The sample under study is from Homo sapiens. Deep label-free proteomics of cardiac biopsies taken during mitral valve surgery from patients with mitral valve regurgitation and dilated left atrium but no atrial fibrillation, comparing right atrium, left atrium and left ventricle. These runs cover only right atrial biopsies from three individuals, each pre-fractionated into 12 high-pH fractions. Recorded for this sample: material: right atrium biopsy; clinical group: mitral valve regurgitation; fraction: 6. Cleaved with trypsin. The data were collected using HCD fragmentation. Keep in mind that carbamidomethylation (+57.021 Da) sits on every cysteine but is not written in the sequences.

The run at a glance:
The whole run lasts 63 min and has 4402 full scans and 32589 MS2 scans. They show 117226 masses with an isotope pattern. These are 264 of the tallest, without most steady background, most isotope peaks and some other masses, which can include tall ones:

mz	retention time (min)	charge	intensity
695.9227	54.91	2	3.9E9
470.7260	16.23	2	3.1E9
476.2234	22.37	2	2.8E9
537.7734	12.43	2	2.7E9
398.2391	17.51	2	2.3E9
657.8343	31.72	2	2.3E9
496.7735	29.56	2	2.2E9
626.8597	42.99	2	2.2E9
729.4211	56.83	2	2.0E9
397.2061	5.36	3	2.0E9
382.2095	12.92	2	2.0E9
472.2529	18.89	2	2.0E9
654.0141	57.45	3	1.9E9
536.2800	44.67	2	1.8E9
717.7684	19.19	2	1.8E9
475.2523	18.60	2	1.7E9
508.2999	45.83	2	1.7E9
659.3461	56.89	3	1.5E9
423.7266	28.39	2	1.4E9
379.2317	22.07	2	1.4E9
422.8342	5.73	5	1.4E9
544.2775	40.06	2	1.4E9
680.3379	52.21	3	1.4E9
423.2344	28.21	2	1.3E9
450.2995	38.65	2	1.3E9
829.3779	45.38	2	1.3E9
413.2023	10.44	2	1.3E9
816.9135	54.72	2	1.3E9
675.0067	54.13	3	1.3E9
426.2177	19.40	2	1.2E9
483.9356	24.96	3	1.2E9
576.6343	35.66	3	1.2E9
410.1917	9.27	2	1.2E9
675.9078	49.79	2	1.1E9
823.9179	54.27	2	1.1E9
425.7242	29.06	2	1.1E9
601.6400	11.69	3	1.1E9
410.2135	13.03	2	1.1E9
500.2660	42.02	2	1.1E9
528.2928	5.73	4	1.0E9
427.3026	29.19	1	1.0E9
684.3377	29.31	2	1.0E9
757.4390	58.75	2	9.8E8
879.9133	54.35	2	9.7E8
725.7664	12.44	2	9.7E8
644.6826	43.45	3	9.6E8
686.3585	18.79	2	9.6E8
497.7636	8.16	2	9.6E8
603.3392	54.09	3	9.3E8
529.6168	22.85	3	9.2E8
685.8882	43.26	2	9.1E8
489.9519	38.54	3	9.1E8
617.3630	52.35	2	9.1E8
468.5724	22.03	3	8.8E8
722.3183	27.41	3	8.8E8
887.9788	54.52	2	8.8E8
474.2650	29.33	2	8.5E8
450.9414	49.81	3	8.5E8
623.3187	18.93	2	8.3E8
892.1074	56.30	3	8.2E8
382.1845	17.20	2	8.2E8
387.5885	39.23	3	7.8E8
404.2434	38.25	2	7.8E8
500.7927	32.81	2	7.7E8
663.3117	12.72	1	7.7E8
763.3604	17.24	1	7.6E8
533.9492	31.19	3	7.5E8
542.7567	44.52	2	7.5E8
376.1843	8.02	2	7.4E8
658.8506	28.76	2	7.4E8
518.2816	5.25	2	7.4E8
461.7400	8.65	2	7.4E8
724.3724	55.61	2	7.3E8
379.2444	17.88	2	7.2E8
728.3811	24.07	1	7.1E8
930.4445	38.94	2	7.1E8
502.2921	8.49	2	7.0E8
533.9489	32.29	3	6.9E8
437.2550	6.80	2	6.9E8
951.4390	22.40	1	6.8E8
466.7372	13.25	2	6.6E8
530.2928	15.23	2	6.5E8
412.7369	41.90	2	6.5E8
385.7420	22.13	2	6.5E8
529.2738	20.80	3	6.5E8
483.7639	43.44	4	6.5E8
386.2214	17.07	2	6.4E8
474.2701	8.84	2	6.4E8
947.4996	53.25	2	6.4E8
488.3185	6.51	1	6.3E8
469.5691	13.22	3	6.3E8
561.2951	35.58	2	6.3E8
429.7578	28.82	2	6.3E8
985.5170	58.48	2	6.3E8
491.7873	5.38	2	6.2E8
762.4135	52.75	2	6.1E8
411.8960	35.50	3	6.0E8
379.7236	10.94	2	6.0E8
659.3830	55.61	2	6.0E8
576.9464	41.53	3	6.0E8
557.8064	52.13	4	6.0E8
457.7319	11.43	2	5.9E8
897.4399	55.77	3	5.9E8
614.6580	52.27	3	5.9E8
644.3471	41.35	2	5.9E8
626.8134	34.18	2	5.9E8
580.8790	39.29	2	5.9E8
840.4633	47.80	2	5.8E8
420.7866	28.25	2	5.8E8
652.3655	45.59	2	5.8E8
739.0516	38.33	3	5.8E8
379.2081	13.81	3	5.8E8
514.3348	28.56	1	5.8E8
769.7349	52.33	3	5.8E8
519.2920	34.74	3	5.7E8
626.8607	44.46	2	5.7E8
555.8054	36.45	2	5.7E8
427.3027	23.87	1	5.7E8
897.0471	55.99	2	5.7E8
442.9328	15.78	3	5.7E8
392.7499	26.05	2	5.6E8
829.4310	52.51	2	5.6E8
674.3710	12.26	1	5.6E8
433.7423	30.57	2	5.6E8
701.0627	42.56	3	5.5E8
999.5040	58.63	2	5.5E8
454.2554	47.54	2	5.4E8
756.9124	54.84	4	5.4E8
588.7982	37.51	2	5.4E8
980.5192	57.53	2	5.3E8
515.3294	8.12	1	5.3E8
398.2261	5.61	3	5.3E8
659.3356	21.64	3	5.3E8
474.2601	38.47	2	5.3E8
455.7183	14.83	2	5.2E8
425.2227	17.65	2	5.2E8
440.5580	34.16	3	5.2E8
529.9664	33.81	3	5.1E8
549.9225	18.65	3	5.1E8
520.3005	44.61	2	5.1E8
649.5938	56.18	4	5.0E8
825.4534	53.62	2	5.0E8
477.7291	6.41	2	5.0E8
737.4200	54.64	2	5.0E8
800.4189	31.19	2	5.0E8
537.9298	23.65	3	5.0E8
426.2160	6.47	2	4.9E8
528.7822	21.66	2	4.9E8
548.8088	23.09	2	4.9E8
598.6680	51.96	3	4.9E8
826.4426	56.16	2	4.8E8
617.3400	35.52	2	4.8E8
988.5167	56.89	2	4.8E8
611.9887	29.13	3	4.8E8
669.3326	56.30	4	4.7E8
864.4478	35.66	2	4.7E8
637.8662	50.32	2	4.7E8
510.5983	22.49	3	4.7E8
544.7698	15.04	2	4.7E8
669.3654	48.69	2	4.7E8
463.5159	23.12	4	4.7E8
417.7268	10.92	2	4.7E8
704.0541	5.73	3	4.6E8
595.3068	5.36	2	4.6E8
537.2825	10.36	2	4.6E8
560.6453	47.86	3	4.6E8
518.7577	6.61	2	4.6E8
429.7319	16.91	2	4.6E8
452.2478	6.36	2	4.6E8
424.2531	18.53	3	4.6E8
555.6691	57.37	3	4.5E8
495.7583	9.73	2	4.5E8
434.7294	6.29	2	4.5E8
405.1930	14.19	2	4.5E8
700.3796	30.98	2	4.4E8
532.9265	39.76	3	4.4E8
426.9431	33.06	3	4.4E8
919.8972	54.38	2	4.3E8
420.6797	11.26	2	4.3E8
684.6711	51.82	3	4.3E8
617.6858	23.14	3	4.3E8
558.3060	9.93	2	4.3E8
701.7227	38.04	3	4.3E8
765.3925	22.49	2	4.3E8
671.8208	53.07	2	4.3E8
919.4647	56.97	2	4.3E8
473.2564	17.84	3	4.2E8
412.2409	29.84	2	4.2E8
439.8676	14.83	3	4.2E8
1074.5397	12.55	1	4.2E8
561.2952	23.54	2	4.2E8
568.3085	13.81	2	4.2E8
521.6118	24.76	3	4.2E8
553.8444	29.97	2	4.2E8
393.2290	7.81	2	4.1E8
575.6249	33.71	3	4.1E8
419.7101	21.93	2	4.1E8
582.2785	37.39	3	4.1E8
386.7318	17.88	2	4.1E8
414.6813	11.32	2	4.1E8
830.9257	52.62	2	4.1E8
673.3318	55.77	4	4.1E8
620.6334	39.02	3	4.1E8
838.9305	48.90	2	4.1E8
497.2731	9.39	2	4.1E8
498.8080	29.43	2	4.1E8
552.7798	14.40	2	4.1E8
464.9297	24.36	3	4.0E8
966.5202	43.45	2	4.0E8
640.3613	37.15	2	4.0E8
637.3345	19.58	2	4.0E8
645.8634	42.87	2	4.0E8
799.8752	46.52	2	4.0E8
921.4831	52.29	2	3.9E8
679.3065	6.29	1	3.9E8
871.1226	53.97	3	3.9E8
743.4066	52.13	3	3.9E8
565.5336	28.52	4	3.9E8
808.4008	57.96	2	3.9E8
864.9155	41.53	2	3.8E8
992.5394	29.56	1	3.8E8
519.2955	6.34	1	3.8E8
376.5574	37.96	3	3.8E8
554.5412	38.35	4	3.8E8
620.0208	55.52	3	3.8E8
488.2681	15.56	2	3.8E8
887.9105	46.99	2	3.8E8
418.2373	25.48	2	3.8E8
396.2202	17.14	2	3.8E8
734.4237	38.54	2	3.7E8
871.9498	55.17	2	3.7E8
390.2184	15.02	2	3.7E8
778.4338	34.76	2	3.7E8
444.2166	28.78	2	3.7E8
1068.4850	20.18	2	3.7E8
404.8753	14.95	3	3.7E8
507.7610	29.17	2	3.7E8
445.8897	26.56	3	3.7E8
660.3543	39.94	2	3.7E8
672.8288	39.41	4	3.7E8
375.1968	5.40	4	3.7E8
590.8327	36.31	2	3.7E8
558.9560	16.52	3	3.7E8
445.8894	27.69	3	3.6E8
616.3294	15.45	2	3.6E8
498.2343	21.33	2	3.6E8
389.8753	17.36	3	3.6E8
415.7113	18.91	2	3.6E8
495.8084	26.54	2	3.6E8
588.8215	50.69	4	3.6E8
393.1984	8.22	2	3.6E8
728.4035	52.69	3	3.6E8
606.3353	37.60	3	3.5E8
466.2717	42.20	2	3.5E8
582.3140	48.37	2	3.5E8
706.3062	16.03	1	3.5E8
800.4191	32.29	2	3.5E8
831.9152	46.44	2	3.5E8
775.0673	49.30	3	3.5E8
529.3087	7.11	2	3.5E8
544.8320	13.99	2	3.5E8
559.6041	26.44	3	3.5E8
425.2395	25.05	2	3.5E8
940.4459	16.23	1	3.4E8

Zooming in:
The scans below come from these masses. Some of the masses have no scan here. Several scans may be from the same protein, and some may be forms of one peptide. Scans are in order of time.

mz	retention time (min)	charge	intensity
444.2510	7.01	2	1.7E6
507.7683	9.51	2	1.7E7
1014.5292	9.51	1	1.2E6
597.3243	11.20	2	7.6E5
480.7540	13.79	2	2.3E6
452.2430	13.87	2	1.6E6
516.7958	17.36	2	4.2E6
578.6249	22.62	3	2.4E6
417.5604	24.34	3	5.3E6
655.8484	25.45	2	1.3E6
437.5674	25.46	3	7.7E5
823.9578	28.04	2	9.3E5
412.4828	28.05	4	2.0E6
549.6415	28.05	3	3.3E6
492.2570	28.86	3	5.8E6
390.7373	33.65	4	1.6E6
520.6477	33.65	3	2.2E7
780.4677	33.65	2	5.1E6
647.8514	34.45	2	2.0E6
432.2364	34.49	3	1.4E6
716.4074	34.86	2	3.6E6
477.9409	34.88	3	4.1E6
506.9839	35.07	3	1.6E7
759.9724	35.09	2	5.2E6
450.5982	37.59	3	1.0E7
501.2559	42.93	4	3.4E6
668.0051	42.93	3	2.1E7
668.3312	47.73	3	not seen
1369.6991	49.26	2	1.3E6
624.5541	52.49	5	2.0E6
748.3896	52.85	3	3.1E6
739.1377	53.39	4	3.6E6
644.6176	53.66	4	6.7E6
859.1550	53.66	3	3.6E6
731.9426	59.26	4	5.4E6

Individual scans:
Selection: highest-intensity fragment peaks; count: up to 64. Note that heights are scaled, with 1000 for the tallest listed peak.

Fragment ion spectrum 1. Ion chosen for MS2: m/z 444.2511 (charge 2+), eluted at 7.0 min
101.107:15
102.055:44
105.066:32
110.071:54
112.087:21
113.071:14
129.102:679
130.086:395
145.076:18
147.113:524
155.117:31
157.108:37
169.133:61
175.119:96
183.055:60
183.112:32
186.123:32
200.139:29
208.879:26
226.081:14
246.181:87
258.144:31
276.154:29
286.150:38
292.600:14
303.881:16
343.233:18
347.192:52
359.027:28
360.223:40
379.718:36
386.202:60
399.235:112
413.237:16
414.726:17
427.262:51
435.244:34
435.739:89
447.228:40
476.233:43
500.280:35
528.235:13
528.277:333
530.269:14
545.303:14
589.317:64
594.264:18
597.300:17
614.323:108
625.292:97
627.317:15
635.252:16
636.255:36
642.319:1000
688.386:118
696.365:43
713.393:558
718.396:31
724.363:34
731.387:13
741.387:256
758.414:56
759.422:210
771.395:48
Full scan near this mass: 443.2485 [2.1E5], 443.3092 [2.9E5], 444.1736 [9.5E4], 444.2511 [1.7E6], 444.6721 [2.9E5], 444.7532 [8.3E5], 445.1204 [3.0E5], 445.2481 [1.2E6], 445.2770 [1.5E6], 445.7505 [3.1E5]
Putative peptide: RELENVK, 99%
Source protein: Uveal autoantigen with coiled-coil domains and ankyrin repeats (UACA, Q9BZF9)
Fragment annotation:
  101.107 immonium K
  102.055 immonium E
  112.087 immonium R-NH3
  129.102 y1-H2O
  130.086 y1-NH3
  147.113 y1
  246.181 y2
  286.150 b2
  360.223 y3
  399.235 b3
  435.244 p-H2O++
  435.739 p-NH3++
  500.280 a4
  528.277 b4
  614.323 a5
  625.292 b5-NH3
  642.319 b5
  713.393 a6
  724.363 b6-NH3
  731.387 y6
  741.387 b6

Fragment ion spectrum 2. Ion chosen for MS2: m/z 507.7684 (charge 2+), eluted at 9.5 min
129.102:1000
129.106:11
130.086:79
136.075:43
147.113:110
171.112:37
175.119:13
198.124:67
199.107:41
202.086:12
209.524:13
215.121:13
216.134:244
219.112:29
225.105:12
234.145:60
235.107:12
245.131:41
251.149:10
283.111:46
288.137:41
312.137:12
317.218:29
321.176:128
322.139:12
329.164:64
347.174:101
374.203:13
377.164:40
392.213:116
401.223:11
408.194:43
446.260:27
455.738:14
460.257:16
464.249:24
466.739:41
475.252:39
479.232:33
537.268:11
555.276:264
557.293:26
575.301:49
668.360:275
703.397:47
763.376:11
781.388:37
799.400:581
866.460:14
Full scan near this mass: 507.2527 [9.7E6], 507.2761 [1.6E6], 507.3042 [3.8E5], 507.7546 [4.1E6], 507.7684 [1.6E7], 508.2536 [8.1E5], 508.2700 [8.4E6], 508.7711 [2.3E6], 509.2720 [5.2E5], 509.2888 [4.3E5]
Putative peptide: SKMIYASSK, 99%
Source protein: Destrin (DSTN, P60981) (or a close relative)
Fragment annotation:
  129.102 y1-H2O
  130.086 y1-NH3
  136.075 immonium Y
  147.113 y1
  198.124 b2-H2O
  199.107 b2-NH3
  216.134 b2
  234.145 y2
  235.107 int YA
  245.131 int MI
  321.176 y3
  322.139 int YAS
  329.164 b3-H2O
  347.174 b3
  374.203 y4-H2O
  392.213 y4
  408.194 int MIY
  455.738 y8-NH3++
  460.257 b4
  464.249 y8++
  479.232 int MIYA
  537.268 y5-H2O
  555.276 y5
  668.360 y6
  763.376 b7-H2O
  781.388 b7
  799.400 y7
Likely co-fragmented peptide: M(+15.99)YKEEGLK, 2+, precursor 507.25. Ions: y3 317.218, y4 446.260, y5 575.301, y6 703.397, y7 866.460

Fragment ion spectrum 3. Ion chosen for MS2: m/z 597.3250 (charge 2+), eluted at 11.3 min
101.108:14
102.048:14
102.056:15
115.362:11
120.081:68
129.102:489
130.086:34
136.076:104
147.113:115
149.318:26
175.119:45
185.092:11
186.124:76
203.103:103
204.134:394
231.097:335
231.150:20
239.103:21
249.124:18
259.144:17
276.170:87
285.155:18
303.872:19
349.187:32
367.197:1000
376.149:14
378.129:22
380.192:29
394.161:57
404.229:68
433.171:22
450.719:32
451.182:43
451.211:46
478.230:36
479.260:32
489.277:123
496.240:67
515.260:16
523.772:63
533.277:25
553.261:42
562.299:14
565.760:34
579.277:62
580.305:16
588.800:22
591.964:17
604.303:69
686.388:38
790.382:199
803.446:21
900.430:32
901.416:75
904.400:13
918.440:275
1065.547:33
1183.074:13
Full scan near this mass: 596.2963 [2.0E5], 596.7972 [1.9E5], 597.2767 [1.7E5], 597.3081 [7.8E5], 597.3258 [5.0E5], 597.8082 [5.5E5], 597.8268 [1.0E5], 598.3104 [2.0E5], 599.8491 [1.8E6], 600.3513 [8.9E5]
Putative peptide: KFN(+0.98)SYIHRK, 70%
Source protein: Trans-2,3-enoyl-CoA reductase-like (TECRL, Q5HYJ1), if the peptide is right
Fragment annotation:
  101.108 a1
  120.081 immonium F
  129.102 y1-H2O
  130.086 y1-NH3
  136.076 immonium Y
  147.113 y1
  259.144 b2-NH3
  276.170 b2
  478.230 b4
  533.277 y8++
  803.446 y6
  1065.547 y8

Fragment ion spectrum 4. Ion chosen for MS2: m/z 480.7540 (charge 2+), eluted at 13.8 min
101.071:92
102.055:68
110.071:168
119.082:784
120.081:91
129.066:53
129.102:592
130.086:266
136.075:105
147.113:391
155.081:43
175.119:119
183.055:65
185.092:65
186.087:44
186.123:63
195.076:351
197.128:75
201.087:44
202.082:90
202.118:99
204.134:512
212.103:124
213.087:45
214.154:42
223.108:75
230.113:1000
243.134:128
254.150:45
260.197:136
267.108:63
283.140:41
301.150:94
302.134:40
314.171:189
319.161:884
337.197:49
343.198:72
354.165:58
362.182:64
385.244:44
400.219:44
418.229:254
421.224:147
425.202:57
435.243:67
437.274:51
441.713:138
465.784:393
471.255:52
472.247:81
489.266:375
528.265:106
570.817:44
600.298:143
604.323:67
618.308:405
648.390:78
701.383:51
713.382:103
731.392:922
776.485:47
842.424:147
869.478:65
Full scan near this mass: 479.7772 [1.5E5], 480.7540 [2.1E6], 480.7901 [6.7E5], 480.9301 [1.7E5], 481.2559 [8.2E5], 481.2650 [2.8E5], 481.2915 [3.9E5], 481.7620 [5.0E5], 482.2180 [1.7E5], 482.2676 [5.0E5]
Putative peptide: TQLEAVN(+0.98)GK, 99%
Source protein: Heat shock 70 kDa protein 12B (HSPA12B, Q96MM6)
Fragment annotation:
  101.071 immonium Q
  102.055 immonium E
  129.102 y1-H2O
  130.086 y1-NH3
  147.113 y1
  186.123 y2-H2O
  201.087 int EA
  202.118 a2
  204.134 y2
  212.103 b2-H2O
  213.087 b2-NH3
  230.113 b2
  243.134 int LE
  301.150 y3-H2O
  302.134 y3-NH3
  314.171 int LEA
  319.161 y3
  343.198 b3
  400.219 y4-H2O
  418.229 y4
  421.224 y8-H2O++
  489.266 y5
  600.298 y6-H2O
  618.308 y6
  713.382 y7-H2O
  731.392 y7
  842.424 y8-NH3

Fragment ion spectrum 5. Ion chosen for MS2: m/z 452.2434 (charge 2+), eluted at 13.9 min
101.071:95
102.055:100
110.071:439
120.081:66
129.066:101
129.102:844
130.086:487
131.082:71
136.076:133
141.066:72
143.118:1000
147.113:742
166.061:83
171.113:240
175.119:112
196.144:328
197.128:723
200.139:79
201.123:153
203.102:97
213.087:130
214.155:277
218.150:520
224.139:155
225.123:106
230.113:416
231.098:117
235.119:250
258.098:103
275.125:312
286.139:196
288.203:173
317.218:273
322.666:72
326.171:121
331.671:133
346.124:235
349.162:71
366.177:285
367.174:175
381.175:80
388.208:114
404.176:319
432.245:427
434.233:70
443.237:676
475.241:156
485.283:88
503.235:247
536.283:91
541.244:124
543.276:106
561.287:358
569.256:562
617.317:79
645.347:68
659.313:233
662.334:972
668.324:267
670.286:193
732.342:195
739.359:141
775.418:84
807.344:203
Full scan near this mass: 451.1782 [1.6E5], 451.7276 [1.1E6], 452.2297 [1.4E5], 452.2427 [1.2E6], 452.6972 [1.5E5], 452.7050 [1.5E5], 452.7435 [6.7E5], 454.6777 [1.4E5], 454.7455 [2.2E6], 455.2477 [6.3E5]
Putative peptide: QLTEDVAK, 99%
Source protein: Deubiquitinase OTUD6B (OTUD6B, Q8N6M0)
Fragment annotation:
  101.071 a1
  102.055 immonium E
  129.102 y1-H2O
  130.086 y1-NH3
  143.118 int VA-CO
  147.113 y1
  171.113 int VA
  200.139 y2-H2O
  201.123 y2-NH3
  203.102 int TE-CO
  213.087 int TE-H2O
  214.155 a2
  218.150 y2
  224.139 b2-H2O
  225.123 b2-NH3
  231.098 int TE
  286.139 int DVA
  317.218 y3
  322.666 y6-H2O++
  326.171 b3-NH3
  331.671 y6++
  346.124 int TED
  432.245 y4
  443.237 p-H2O++
  543.276 y5-H2O
  561.287 y5
  569.256 b5-H2O
  662.334 y6
  668.324 b6-H2O
  739.359 b7-H2O
  775.418 y7

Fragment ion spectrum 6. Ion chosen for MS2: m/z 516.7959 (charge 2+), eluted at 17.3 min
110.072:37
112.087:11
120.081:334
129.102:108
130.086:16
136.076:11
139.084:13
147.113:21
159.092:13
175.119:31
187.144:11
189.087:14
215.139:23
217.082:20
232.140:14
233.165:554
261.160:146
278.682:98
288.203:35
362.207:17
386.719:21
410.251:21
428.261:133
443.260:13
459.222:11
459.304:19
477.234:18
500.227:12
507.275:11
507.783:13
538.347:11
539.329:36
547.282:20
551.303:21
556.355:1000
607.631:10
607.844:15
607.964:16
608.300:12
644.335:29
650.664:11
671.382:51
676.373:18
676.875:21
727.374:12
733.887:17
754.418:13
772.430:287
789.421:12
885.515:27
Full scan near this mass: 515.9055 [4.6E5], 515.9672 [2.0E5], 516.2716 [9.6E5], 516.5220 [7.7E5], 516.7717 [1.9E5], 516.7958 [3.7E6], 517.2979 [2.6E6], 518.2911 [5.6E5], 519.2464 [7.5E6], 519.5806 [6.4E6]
Putative peptide: FITDPGVRK, 99%
Source protein: Heat shock 70 kDa protein 12B (HSPA12B, Q96MM6)
Fragment annotation:
  112.087 immonium R-NH3
  120.081 immonium F
  129.102 y1-H2O
  130.086 y1-NH3
  147.113 y1
  187.144 int IT-CO
  189.087 int TD-CO
  215.139 int IT
  217.082 int TD
  233.165 a2
  261.160 b2
  278.682 y5++
  362.207 b3
  386.719 y7++
  410.251 int PGVR
  443.260 y8++
  459.222 b4-H2O
  459.304 y4
  477.234 b4
  539.329 y5-NH3
  556.355 y5
  671.382 y6
  754.418 y7-H2O
  772.430 y7
  885.515 y8

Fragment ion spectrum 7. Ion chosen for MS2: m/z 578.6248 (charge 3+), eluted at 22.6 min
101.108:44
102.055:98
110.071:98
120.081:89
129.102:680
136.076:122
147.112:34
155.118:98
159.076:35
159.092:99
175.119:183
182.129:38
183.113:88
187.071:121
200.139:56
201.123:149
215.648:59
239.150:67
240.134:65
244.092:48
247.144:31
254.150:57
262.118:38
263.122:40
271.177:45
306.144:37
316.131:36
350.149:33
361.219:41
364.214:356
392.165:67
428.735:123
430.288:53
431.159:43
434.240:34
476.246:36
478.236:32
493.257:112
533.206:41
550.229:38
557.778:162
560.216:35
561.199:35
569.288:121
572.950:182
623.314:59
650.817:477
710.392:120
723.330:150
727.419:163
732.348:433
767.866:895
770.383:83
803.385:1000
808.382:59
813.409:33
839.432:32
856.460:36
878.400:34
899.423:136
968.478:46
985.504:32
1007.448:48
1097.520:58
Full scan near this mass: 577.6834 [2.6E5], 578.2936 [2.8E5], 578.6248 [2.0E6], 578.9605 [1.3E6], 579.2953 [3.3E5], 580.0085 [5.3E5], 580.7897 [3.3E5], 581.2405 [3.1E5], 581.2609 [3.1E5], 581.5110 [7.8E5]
Putative peptide: KAAYWEEEPAEVRR, 99%
Source protein: SEC23-interacting protein (SEC23IP, Q9Y6Y8)
Fragment annotation:
  101.108 a1
  102.055 immonium E
  136.076 immonium Y
  159.092 immonium W
  175.119 y1
  182.129 b2-H2O
  183.113 b2-NH3
  200.139 b2
  215.648 y3++
  254.150 b3-NH3
  271.177 b3
  306.144 int AAY
  316.131 int WE
  350.149 int YW
  364.214 y6++
  428.735 y7++
  430.288 y3
  434.240 b4
  493.257 y8++
  550.229 int AYWE
  557.778 y9++
  572.950 p-NH3+++
  650.817 y10++
  710.392 y6-NH3
  727.419 y6
  732.348 y11++
  767.866 y12++
  803.385 y13++
  839.432 y7-NH3
  856.460 y7
  878.400 b7
  968.478 y8-NH3
  985.504 y8
  1007.448 b8
  1097.520 y9-NH3

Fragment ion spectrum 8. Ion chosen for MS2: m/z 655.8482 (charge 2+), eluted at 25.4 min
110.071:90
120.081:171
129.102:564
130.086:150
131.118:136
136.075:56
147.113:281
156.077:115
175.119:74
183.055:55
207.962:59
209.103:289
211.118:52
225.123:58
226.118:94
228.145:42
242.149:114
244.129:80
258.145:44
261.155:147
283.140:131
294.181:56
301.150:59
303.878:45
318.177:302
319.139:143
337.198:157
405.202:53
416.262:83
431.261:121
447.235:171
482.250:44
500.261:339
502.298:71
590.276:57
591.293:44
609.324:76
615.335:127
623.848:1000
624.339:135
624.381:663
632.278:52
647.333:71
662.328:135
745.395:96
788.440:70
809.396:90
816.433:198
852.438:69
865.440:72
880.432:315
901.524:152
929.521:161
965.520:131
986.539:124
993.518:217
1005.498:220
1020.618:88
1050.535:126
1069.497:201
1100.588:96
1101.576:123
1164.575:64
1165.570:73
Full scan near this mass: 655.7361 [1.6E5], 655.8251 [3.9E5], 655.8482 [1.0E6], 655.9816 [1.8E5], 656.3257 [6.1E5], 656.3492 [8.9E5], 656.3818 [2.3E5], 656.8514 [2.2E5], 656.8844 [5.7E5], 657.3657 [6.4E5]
Putative peptide: RSSIM(+15.99)AFAIGNK, 99%
Source protein: Collagen alpha-3(VI) chain (COL6A3, P12111)
Fragment annotation:
  120.081 immonium F
  129.102 y1-H2O
  130.086 y1-NH3
  147.113 y1
  242.149 int AIG
  244.129 y2-NH3
  261.155 y2
  301.150 y3-NH3
  318.177 y3
  405.202 b7++
  431.261 y4
  482.250 y9-NH3++
  502.298 y5
  591.293 b5
  623.848 p-CH4SO++
  647.333 p-NH3++
  662.328 b6
  745.395 b7-CH4SO
  809.396 b7
  816.433 b8-CH4SO
  852.438 a8
  880.432 b8
  929.521 b9-CH4SO
  965.520 a9
  986.539 b10-CH4SO
  993.518 b9
  1050.535 b10
  1100.588 b11-CH4SO
  1164.575 b11
  1165.570 b11 isotope

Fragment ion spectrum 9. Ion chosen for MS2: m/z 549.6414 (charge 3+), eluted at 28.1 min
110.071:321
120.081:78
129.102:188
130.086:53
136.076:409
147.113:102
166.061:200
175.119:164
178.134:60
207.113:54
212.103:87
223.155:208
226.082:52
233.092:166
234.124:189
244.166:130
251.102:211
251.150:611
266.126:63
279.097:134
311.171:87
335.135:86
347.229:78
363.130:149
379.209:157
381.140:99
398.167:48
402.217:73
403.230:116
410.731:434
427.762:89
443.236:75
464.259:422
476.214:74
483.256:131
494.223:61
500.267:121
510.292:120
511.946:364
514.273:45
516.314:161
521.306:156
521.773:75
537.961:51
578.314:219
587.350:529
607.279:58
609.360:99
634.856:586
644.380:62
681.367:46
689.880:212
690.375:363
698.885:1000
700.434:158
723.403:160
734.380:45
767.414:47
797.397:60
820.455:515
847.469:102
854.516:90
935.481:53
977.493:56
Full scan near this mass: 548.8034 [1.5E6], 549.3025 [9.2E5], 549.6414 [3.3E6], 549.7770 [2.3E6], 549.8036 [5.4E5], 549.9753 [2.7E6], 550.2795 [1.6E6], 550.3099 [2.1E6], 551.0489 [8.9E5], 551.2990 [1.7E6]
Putative peptide: LHQLLDLSGRAPGGGR, 99%
Source protein: Heat shock 70 kDa protein 12B (HSPA12B, Q96MM6)
Fragment annotation:
  110.071 immonium H
  175.119 y1
  212.103 int PGG
  223.155 a2
  251.150 b2
  266.126 int HQ
  379.209 b3
  443.236 y5
  464.259 y10++
  511.946 y15+++
  514.273 y6
  521.773 y11++
  578.314 y12++
  634.856 y13++
  689.880 y14-H2O++
  690.375 y14-NH3++
  698.885 y14++
  767.414 y15++
  797.397 y9-NH3

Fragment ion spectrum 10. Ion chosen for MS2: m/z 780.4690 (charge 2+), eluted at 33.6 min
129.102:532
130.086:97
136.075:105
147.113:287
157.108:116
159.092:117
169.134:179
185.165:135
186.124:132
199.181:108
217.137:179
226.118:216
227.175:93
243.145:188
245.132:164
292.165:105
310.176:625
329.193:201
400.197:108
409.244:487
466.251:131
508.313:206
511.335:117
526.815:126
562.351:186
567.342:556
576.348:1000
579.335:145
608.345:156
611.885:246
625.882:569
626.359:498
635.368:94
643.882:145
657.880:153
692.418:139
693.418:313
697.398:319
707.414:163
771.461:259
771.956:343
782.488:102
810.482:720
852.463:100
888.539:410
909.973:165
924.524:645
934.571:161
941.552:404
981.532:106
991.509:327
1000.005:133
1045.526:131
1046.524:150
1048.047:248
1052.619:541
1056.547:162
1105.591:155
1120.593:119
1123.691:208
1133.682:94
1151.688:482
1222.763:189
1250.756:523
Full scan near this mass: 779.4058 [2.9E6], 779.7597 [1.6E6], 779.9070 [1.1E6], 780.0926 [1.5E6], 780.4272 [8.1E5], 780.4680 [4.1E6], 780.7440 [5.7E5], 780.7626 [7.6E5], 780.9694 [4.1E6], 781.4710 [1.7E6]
Putative peptide: RQIIDAINKVVYK, 99%
Source protein: Collagen alpha-3(VI) chain (COL6A3, P12111)
Fragment annotation:
  129.102 y1-H2O
  130.086 y1-NH3
  136.075 immonium Y
  147.113 y1
  199.181 int II-CO
  227.175 int II
  243.145 int NK
  292.165 y2-H2O
  310.176 y2
  409.244 y3
  508.313 y4
  511.335 b4
  526.815 b9++
  567.342 b10-H2O++
  576.348 b10++
  608.345 b5-H2O
  625.882 b11++
  626.359 b5
  697.398 b6
  707.414 b12++
  771.461 p-H2O++
  771.956 p-NH3++
  782.488 a7
  810.482 b7
  924.524 b8
  934.571 y8
  1052.619 b9
  1123.691 a10
  1133.682 b10-H2O
  1151.688 b10
  1222.763 a11
  1250.756 b11

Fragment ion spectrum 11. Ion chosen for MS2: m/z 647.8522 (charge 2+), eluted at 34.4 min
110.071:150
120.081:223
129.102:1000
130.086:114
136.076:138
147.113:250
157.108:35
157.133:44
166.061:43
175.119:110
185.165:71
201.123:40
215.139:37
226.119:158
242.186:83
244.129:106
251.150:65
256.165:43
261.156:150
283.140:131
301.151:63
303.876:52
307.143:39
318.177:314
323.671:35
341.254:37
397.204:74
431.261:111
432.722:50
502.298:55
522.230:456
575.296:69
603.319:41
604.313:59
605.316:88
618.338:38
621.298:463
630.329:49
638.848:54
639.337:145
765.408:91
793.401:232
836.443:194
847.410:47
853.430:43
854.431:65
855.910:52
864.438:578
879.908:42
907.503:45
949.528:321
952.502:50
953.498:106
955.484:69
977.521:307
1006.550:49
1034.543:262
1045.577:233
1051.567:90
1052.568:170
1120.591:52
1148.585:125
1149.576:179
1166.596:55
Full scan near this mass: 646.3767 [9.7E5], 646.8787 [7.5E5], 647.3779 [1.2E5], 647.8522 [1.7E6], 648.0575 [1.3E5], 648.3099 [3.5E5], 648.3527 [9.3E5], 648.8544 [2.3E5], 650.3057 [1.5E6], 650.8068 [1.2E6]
Compared with scan 8, this peptide measures about 15.99 Da lighter. Shared peaks include that scan's y1, y2, y3, y4 and y5. Shifted by that mass, divided by the ion's charge: that scan's b5 to 575.296, b7 to 793.401, b7++ to 397.204, b8 to 864.438, b9 to 977.521.
Putative peptide: RSSIMAFAIGNK, 99%
Source protein: Collagen alpha-3(VI) chain (COL6A3, P12111)
Fragment annotation:
  120.081 immonium F
  129.102 y1-H2O
  130.086 y1-NH3
  147.113 y1
  201.123 int SI
  244.129 y2-NH3
  261.156 y2
  301.151 y3-NH3
  318.177 y3
  323.671 b6++
  397.204 b7++
  431.261 y4
  432.722 b8++
  502.298 y5
  575.296 b5
  638.848 p-H2O++
  639.337 p-NH3++
  765.408 a7
  793.401 b7
  836.443 a8
  847.410 b8-NH3
  864.438 b8
  949.528 a9
  977.521 b9
  1006.550 a10
  1034.543 b10
  1051.567 y10
  1120.591 y11-H2O
  1148.585 b11

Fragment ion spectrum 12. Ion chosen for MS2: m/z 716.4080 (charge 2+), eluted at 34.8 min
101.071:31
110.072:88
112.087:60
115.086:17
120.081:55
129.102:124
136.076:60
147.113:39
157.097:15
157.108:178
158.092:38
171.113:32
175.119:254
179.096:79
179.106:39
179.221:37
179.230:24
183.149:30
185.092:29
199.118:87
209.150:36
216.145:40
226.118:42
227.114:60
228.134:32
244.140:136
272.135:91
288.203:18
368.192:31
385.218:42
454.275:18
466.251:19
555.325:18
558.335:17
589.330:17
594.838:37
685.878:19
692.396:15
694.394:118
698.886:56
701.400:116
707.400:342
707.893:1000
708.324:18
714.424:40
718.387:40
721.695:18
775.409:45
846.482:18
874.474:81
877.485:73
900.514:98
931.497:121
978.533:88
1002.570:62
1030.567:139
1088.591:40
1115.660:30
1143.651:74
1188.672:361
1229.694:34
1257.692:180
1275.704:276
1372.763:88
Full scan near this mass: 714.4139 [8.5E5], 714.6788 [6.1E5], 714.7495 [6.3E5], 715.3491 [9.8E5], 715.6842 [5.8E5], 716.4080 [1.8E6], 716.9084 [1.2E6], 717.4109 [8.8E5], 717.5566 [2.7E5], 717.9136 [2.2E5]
Putative peptide: RSPLTYGVGVLNR, 99%
Source protein: Heat shock 70 kDa protein 12B (HSPA12B, Q96MM6) (or a close relative)
Fragment annotation:
  112.087 immonium R-NH3
  129.102 int GV-CO
  136.076 immonium Y
  157.097 int GV
  157.108 y1-H2O
  158.092 y1-NH3
  175.119 y1
  185.092 int SP
  216.145 a2
  227.114 b2-NH3
  228.134 int LN
  244.140 b2
  272.135 y2-NH3
  385.218 y3-NH3
  454.275 b4
  466.251 b9++
  555.325 b5
  558.335 y5
  594.838 y11++
  707.400 p-H2O++
  707.893 p-NH3++
  714.424 y7
  718.387 b6
  775.409 b7
  846.482 a8
  874.474 b8
  877.485 y8
  931.497 b9
  978.533 y9
  1002.570 a10
  1030.567 b10
  1115.660 a11
  1143.651 b11
  1188.672 y11
  1229.694 a12
  1257.692 b12
  1275.704 y12

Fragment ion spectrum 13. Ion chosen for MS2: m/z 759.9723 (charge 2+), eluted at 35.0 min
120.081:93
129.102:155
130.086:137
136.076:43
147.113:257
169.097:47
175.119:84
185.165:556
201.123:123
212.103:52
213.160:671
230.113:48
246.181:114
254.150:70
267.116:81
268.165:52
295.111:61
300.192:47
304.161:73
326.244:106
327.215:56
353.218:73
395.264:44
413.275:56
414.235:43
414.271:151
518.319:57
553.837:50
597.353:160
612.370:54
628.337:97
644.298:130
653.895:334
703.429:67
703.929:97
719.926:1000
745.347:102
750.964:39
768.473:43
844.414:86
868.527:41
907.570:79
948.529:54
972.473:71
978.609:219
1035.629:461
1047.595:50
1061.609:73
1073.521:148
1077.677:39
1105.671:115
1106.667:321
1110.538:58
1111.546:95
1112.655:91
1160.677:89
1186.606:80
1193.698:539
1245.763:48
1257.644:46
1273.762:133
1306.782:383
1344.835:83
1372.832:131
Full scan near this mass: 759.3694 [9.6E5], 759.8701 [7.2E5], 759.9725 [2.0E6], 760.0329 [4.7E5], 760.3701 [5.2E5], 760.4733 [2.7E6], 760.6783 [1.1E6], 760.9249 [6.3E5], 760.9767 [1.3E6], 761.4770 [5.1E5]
Putative peptide: LVLSAGPLRPTPAVK, 99%
Source protein: Trans-2,3-enoyl-CoA reductase-like (TECRL, Q5HYJ1)
Fragment annotation:
  129.102 y1-H2O
  130.086 y1-NH3
  147.113 y1
  169.097 int PA
  185.165 a2
  201.123 int LS
  213.160 b2
  246.181 y2
  268.165 int GPL
  300.192 y3-NH3
  326.244 b3
  395.264 b4-H2O
  413.275 b4
  414.271 y4
  518.319 y10++
  553.837 y11++
  597.353 y12++
  612.370 y6
  653.895 y13++
  703.429 y14++
  703.929 y14++ isotope
  750.964 p-H2O++
  768.473 y7
  907.570 b9
  978.609 y9
  1035.629 y10
  1077.677 a11
  1105.671 b11
  1106.667 y11
  1193.698 y12
  1245.763 a13
  1273.762 b13
  1306.782 y13
  1344.835 a14
  1372.832 b14

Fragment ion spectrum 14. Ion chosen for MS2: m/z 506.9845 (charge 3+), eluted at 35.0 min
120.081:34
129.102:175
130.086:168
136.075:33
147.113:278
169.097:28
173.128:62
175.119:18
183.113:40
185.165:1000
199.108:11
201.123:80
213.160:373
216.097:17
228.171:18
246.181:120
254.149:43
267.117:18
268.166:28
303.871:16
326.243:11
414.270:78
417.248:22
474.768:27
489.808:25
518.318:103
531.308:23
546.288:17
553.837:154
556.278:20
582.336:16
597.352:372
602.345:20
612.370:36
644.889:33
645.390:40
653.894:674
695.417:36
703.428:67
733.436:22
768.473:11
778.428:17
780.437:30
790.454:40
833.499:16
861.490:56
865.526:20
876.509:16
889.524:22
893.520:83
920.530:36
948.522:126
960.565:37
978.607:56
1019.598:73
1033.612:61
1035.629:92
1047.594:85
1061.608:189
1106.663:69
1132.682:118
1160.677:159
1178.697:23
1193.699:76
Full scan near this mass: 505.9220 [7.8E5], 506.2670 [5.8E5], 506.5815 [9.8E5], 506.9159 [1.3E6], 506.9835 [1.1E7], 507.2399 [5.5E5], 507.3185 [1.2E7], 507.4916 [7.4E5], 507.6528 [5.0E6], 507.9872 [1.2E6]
The same neutral mass as scan 13, at another charge and at about the same time. Shared peaks include that scan's y10, y10++, y11, y11++, y12, y12++, y13++ and y14++.
Putative peptide: LVLSAGPLRPTPAVK, 99%
Source protein: Trans-2,3-enoyl-CoA reductase-like (TECRL, Q5HYJ1)
Fragment annotation:
  129.102 y1-H2O
  130.086 y1-NH3
  147.113 y1
  169.097 int PA
  173.128 int LS-CO
  183.113 int LS-H2O
  185.165 a2
  199.108 int PT
  201.123 int LS
  213.160 b2
  216.097 int SAG
  228.171 y2-H2O
  246.181 y2
  268.166 int GPL
  326.243 b3
  414.270 y4
  489.808 y9++
  518.318 y10++
  553.837 y11++
  597.352 y12++
  612.370 y6
  644.889 y13-H2O++
  645.390 y13-H2O++ isotope
  653.894 y13++
  703.428 y14++
  768.473 y7
  978.607 y9
  1035.629 y10
  1106.663 y11
  1193.699 y12

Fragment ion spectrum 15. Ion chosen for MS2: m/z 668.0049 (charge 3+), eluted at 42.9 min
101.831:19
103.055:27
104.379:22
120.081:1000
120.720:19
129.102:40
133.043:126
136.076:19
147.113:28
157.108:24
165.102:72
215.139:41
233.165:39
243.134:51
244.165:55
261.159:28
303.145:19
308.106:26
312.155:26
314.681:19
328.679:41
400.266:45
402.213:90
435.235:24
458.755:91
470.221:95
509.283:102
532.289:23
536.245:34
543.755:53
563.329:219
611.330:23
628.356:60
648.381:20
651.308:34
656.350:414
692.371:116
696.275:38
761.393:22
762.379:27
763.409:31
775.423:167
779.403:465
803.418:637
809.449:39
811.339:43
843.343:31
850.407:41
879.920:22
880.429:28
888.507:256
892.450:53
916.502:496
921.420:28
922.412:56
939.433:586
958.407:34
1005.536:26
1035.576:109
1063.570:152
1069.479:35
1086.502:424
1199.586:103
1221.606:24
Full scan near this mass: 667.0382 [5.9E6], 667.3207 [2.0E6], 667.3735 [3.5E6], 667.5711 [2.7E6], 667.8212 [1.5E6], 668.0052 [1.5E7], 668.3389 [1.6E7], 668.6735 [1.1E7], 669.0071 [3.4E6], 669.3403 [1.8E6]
Putative peptide: RPPSAFFLFCSEYRPK, 99%
Source protein: High mobility group protein B1 (HMGB1, P09429)
Fragment annotation:
  120.081 immonium F
  129.102 y1-H2O
  133.043 immonium C(cam)
  136.076 immonium Y
  147.113 y1
  233.165 int FL-CO
  244.165 y2
  261.159 int FL
  308.106 int FC
  328.679 b6++
  400.266 y3
  402.213 b7++
  458.755 b8++
  470.221 y7++
  509.283 b5
  532.289 b9++
  536.245 int SEYR
  543.755 y8++
  563.329 y4
  628.356 a6
  656.350 b6
  692.371 y5
  761.393 y6-H2O
  762.379 y6-NH3
  775.423 a7
  779.403 y6
  803.418 b7
  879.920 b14++
  880.429 b14++ isotope
  888.507 a8
  916.502 b8
  921.420 y7-H2O
  922.412 y7-NH3
  939.433 y7
  1035.576 a9
  1063.570 b9
  1069.479 y8-NH3
  1086.502 y8
  1199.586 y9

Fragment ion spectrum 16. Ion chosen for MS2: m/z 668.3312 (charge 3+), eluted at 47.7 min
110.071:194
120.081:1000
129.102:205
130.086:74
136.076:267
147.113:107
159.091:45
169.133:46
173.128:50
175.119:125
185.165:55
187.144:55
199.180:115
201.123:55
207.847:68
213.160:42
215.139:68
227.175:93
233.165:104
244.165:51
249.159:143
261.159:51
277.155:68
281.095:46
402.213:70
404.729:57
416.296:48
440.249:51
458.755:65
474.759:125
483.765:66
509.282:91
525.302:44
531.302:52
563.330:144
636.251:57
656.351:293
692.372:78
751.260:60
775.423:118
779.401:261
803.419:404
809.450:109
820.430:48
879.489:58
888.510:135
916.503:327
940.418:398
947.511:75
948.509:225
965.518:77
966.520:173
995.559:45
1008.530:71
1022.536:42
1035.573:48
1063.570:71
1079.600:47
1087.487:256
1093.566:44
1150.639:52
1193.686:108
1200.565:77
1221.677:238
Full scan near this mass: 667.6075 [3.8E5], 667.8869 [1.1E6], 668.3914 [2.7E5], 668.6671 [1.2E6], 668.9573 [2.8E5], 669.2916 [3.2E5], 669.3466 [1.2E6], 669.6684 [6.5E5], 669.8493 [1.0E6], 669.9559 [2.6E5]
Putative peptide: no reliable match

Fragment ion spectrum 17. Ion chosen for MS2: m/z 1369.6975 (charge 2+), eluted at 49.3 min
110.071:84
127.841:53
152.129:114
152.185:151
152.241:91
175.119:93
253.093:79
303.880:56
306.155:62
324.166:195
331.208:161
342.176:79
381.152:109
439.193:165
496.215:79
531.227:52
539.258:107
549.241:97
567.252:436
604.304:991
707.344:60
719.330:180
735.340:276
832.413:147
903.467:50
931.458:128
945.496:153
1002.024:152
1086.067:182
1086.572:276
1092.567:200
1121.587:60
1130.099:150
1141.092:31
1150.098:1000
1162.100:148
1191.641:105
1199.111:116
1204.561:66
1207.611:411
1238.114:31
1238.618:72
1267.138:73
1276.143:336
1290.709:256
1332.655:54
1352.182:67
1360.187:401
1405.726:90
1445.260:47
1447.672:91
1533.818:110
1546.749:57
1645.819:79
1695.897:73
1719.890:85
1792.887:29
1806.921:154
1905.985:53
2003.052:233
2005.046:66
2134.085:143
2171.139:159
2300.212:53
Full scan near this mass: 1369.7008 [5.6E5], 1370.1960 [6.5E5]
Putative peptide: SVHN(+0.98)GAPAPVSGEKDVVFLLDGSEGVR isolated at M+1, 90%
Source protein: Collagen alpha-3(VI) chain (COL6A3, P12111)
Fragment annotation:
  110.071 immonium H
  175.119 y1
  253.093 int HN(+0.98)
  306.155 b3-H2O
  324.166 b3
  331.208 y3
  381.152 int HN(+0.98)GA
  439.193 b4
  496.215 b5
  539.258 a6
  549.241 b6-H2O
  567.252 b6
  604.304 y6
  707.344 a8
  719.330 y7
  735.340 b8
  832.413 y8
  903.467 a10
  931.458 b10
  945.496 y9
  1002.024 y19++
  1086.067 y21++
  1086.572 y21++ isotope
  1092.567 y10
  1121.587 y22++
  1141.092 y23-H2O++
  1150.098 y23++
  1191.641 y11
  1204.561 b13
  1207.611 y24++
  1267.138 y25-H2O++
  1276.143 y25++
  1290.709 y12
  1332.655 b14
  1360.187 p-H2O++
  1405.726 y13
  1447.672 b15
  1533.818 y14
  1546.749 b16
  1645.819 b17
  1719.890 y16
  1792.887 b18
  1806.921 y17
  1905.985 b19
  2003.052 y19
  2134.085 b21
  2171.139 y21

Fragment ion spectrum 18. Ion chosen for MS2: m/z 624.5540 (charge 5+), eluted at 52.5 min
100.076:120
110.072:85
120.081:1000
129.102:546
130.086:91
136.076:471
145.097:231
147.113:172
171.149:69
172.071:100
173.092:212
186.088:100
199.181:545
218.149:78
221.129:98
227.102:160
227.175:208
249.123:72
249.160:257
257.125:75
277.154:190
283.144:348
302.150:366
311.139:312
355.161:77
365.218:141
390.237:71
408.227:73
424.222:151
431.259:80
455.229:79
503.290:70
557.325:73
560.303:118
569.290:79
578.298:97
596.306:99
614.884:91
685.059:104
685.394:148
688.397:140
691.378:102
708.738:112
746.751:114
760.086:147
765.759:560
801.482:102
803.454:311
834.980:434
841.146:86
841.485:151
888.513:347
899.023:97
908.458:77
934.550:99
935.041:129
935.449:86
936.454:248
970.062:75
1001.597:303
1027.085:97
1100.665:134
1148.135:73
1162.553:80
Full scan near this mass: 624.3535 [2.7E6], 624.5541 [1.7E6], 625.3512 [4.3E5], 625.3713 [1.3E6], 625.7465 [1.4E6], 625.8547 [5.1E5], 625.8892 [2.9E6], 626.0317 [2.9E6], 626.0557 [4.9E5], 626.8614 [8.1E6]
Putative peptide: ATFYLLIGNANAAKPDLDKVISLKEANVK isolated at M+2, 99%
Source protein: Mitochondrial import receptor subunit TOM70 (TOMM70, O94826)
Fragment annotation:
  120.081 immonium F
  129.102 y1-H2O
  130.086 y1-NH3
  136.076 immonium Y
  145.097 a2
  147.113 y1
  172.071 int GN
  173.092 b2
  186.088 int NA
  199.181 int LL-CO
  221.129 int TF-CO
  227.175 int LL
  249.123 int TF
  249.160 int YL-CO
  257.125 int ANA
  277.154 int YL
  283.144 int FY-CO
  302.150 b3-H2O
  311.139 int FY
  390.237 int YLL
  424.222 int FYL
  431.259 y4
  560.303 y5
  569.290 int PDLDK
  578.298 b5-H2O
  596.306 b5
  614.884 y11++
  685.059 y19+++
  685.394 y19+++ isotope
  688.397 y6
  691.378 b6-H2O
  708.738 y20+++
  746.751 y21+++
  765.759 y22+++
  801.482 y7
  803.454 y23+++
  834.980 y15++
  841.146 y24+++
  841.485 y24+++ isotope
  888.513 y8
  899.023 y16++
  934.550 y17++
  970.062 y18++
  1001.597 y9
  1027.085 y19++
  1100.665 y10
  1148.135 y22++

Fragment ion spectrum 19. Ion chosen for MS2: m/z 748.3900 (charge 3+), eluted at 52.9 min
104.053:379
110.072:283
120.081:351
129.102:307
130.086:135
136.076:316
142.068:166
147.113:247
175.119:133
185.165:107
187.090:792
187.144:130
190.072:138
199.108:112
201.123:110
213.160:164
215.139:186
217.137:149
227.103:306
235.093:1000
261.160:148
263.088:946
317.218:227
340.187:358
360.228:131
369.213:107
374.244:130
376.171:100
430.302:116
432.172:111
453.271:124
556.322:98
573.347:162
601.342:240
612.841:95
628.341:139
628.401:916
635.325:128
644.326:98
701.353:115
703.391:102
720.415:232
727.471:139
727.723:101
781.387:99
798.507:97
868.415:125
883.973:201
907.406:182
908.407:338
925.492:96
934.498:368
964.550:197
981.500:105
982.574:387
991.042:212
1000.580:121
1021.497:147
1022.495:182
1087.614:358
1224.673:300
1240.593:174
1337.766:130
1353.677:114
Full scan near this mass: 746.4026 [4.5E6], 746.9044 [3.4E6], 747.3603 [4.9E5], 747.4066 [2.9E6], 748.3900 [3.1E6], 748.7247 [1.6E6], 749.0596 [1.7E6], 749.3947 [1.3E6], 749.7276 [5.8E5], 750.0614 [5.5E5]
Putative peptide: MMITSQDVLHSW(+15.99)AVPTLGLK, 90%
Source protein: Cytochrome c oxidase subunit 2 (MT-CO2, P00403)
Fragment annotation:
  104.053 immonium M
  110.072 immonium H
  129.102 y1-H2O
  130.086 y1-NH3
  147.113 y1
  185.165 int VL-CO
  187.144 int IT-CO
  199.108 int PT
  213.160 int VL
  215.139 int IT
  235.093 a2
  263.088 b2
  317.218 y3
  369.213 int AVPT
  376.171 b3
  430.302 y4
  432.172 int TSQD
  612.841 y11++
  628.401 y6
  727.471 y7
  798.507 y8
  883.973 y16++
  925.492 y17-H2O++
  934.498 y17++
  982.574 y9-H2O
  991.042 y18++
  1000.580 y9
  1087.614 y10
  1224.673 y11
  1337.766 y12

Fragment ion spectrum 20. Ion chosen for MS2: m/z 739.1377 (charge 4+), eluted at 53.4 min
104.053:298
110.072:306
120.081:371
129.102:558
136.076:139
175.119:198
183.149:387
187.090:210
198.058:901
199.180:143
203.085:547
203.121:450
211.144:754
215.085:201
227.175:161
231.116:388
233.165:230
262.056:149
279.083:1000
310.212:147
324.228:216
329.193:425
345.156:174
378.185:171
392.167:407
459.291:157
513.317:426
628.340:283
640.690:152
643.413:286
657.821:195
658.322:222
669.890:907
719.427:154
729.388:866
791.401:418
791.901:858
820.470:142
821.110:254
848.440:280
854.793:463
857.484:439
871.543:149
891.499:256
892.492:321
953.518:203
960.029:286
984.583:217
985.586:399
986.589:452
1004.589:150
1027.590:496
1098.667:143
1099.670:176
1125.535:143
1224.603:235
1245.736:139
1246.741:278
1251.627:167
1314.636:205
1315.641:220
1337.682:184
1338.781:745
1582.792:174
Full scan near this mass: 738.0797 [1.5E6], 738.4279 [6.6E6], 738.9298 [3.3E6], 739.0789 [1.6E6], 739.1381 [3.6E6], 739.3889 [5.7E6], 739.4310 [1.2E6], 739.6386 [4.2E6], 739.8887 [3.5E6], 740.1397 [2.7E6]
Compared with scan 19, the neutral mass is about 710.37 Da heavier. Moved by the same mass: scan 19's y1 to 857.484 (y8 here), y3 to 1027.590 (y10 here), y6 to 1338.781 (y13 here).
Putative peptide: MM(+15.99)ITSQDVLHSWAVPTLGLKTDAIPGR, 75%; else M(+15.99)MITSQDVLHSWAVPTLGLKTDAIPGR, 20%
Source protein: Cytochrome c oxidase subunit 2 (MT-CO2, P00403)
Fragment annotation under the best match:
  104.053 immonium M
  110.072 immonium H
  175.119 y1
  183.149 int IP-CO
  211.144 int IP
  215.085 b2-CH4SO
  279.083 b2
  329.193 y3
  345.156 int SWA
  392.167 b3
  513.317 y5
  628.340 y6
  669.890 y13++
  719.427 y14++
  729.388 y7
  821.110 y23+++
  854.793 y24+++
  857.484 y8
  891.499 y17++
  892.492 y25+++
  960.029 y18++
  1027.590 y10
  1338.781 y13
Likely co-fragmented peptide: MVFINNIALAQIK, 2+, precursor 737.93. Ions: b2 231.116, b3 378.185, y4 459.291, y6 643.413, y9 984.583

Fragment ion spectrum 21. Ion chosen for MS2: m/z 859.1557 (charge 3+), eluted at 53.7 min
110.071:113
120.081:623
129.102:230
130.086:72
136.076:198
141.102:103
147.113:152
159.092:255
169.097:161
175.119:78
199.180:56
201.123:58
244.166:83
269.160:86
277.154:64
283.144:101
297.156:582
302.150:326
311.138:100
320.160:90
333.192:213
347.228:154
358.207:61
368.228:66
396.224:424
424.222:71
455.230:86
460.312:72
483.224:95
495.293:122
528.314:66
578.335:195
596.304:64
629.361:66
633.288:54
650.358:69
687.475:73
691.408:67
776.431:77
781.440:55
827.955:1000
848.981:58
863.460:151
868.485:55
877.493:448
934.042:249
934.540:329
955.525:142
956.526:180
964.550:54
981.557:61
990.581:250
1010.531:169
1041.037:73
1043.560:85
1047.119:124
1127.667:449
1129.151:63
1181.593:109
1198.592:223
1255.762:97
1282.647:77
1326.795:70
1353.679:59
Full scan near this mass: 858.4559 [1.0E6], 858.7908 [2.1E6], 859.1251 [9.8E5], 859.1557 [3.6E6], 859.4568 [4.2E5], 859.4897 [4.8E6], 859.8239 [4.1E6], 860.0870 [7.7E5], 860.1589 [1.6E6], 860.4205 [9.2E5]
Putative peptide: ATFYLLIGNANAAKPDLDKVISLK, 99%
Source protein: Mitochondrial import receptor subunit TOM70 (TOMM70, O94826)
Fragment annotation:
  120.081 immonium F
  129.102 y1-H2O
  130.086 y1-NH3
  136.076 immonium Y
  147.113 y1
  302.150 b3-H2O
  320.160 b3
  347.228 y3
  368.228 int AAKP
  424.222 int FYL
  455.230 a4
  460.312 y4
  483.224 b4
  596.304 b5
  687.475 y6
  848.981 y16++
  868.485 y17-H2O++
  877.493 y17++
  934.042 y18++
  934.540 y18++ isotope
  990.581 y19++
  1047.119 y20++
  1127.667 y10
  1255.762 y11
  1326.795 y12

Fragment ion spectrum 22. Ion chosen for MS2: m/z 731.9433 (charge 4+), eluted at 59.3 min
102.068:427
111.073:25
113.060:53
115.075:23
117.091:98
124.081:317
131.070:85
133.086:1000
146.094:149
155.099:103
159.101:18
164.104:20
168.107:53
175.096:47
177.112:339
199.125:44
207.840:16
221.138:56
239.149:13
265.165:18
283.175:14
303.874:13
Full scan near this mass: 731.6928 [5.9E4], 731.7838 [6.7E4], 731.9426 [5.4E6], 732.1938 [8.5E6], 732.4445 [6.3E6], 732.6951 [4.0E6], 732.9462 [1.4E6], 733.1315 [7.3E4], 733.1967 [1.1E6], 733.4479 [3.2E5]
Putative peptide: unknown

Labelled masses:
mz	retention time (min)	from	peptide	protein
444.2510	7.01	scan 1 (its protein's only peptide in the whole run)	RELENVK	UACA (rests on one peptide)
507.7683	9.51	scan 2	SKMIYASSK	DSTN (or a close relative)
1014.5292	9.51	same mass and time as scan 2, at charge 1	SKMIYASSK	DSTN (or a close relative)
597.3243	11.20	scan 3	KFN(+0.98)SYIHRK (uncertain)	TECRL, if the peptide is right
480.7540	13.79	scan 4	TQLEAVN(+0.98)GK	HSPA12B
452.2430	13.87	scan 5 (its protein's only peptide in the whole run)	QLTEDVAK	OTUD6B (rests on one peptide)
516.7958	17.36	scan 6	FITDPGVRK	HSPA12B
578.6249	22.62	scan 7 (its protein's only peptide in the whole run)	KAAYWEEEPAEVRR	SEC23IP (rests on one peptide)
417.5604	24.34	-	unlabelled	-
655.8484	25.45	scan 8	RSSIM(+15.99)AFAIGNK	COL6A3
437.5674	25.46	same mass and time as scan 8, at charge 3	RSSIM(+15.99)AFAIGNK	COL6A3
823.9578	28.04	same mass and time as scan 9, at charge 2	LHQLLDLSGRAPGGGR	HSPA12B
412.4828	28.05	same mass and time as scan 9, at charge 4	LHQLLDLSGRAPGGGR	HSPA12B
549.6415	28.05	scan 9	LHQLLDLSGRAPGGGR	HSPA12B
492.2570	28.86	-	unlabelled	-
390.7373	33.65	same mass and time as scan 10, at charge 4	RQIIDAINKVVYK	COL6A3
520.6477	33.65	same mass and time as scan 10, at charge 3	RQIIDAINKVVYK	COL6A3
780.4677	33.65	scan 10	RQIIDAINKVVYK	COL6A3
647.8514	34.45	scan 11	RSSIMAFAIGNK	COL6A3
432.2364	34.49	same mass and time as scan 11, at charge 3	RSSIMAFAIGNK	COL6A3
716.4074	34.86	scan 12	RSPLTYGVGVLNR	HSPA12B (or a close relative)
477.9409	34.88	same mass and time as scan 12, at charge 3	RSPLTYGVGVLNR	HSPA12B (or a close relative)
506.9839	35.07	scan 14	LVLSAGPLRPTPAVK	TECRL
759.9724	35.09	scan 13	LVLSAGPLRPTPAVK	TECRL
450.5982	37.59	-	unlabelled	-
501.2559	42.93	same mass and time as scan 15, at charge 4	RPPSAFFLFCSEYRPK	HMGB1
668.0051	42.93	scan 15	RPPSAFFLFCSEYRPK	HMGB1
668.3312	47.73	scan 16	unlabelled	-
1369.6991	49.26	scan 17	SVHN(+0.98)GAPAPVSGEKDVVFLLDGSEGVR isolated at M+1	COL6A3
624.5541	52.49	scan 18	ATFYLLIGNANAAKPDLDKVISLKEANVK isolated at M+2	TOMM70
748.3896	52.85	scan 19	MMITSQDVLHSW(+15.99)AVPTLGLK	MT-CO2
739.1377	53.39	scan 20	MM(+15.99)ITSQDVLHSWAVPTLGLKTDAIPGR (site uncertain)	MT-CO2
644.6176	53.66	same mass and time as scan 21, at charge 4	ATFYLLIGNANAAKPDLDKVISLK	TOMM70
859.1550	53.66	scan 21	ATFYLLIGNANAAKPDLDKVISLK	TOMM70
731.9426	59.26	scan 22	unlabelled	-

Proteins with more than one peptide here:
- Scans 4, 6, 9 and 12: 4 peptides of Heat shock 70 kDa protein 12B (HSPA12B, Q96MM6). These scans cover residues 157-165, 255-270, 538-550 and 618-626 of its 686 residues. 1 of the peptides could also come from a close relative.
- Scans 8, 10, 11 and 17: 3 peptides of Collagen alpha-3(VI) chain (COL6A3, P12111). These scans cover residues 574-585, 1015-1041 and 1700-1712 of its 3177 residues.
- Scans 18 and 21: 2 peptides of Mitochondrial import receptor subunit TOM70 (TOMM70, O94826). These scans cover residues 336-364 of its 608 residues.
- Scans 19 and 20: 2 peptides of Cytochrome c oxidase subunit 2 (MT-CO2, P00403). These scans cover residues 152-178 of its 227 residues.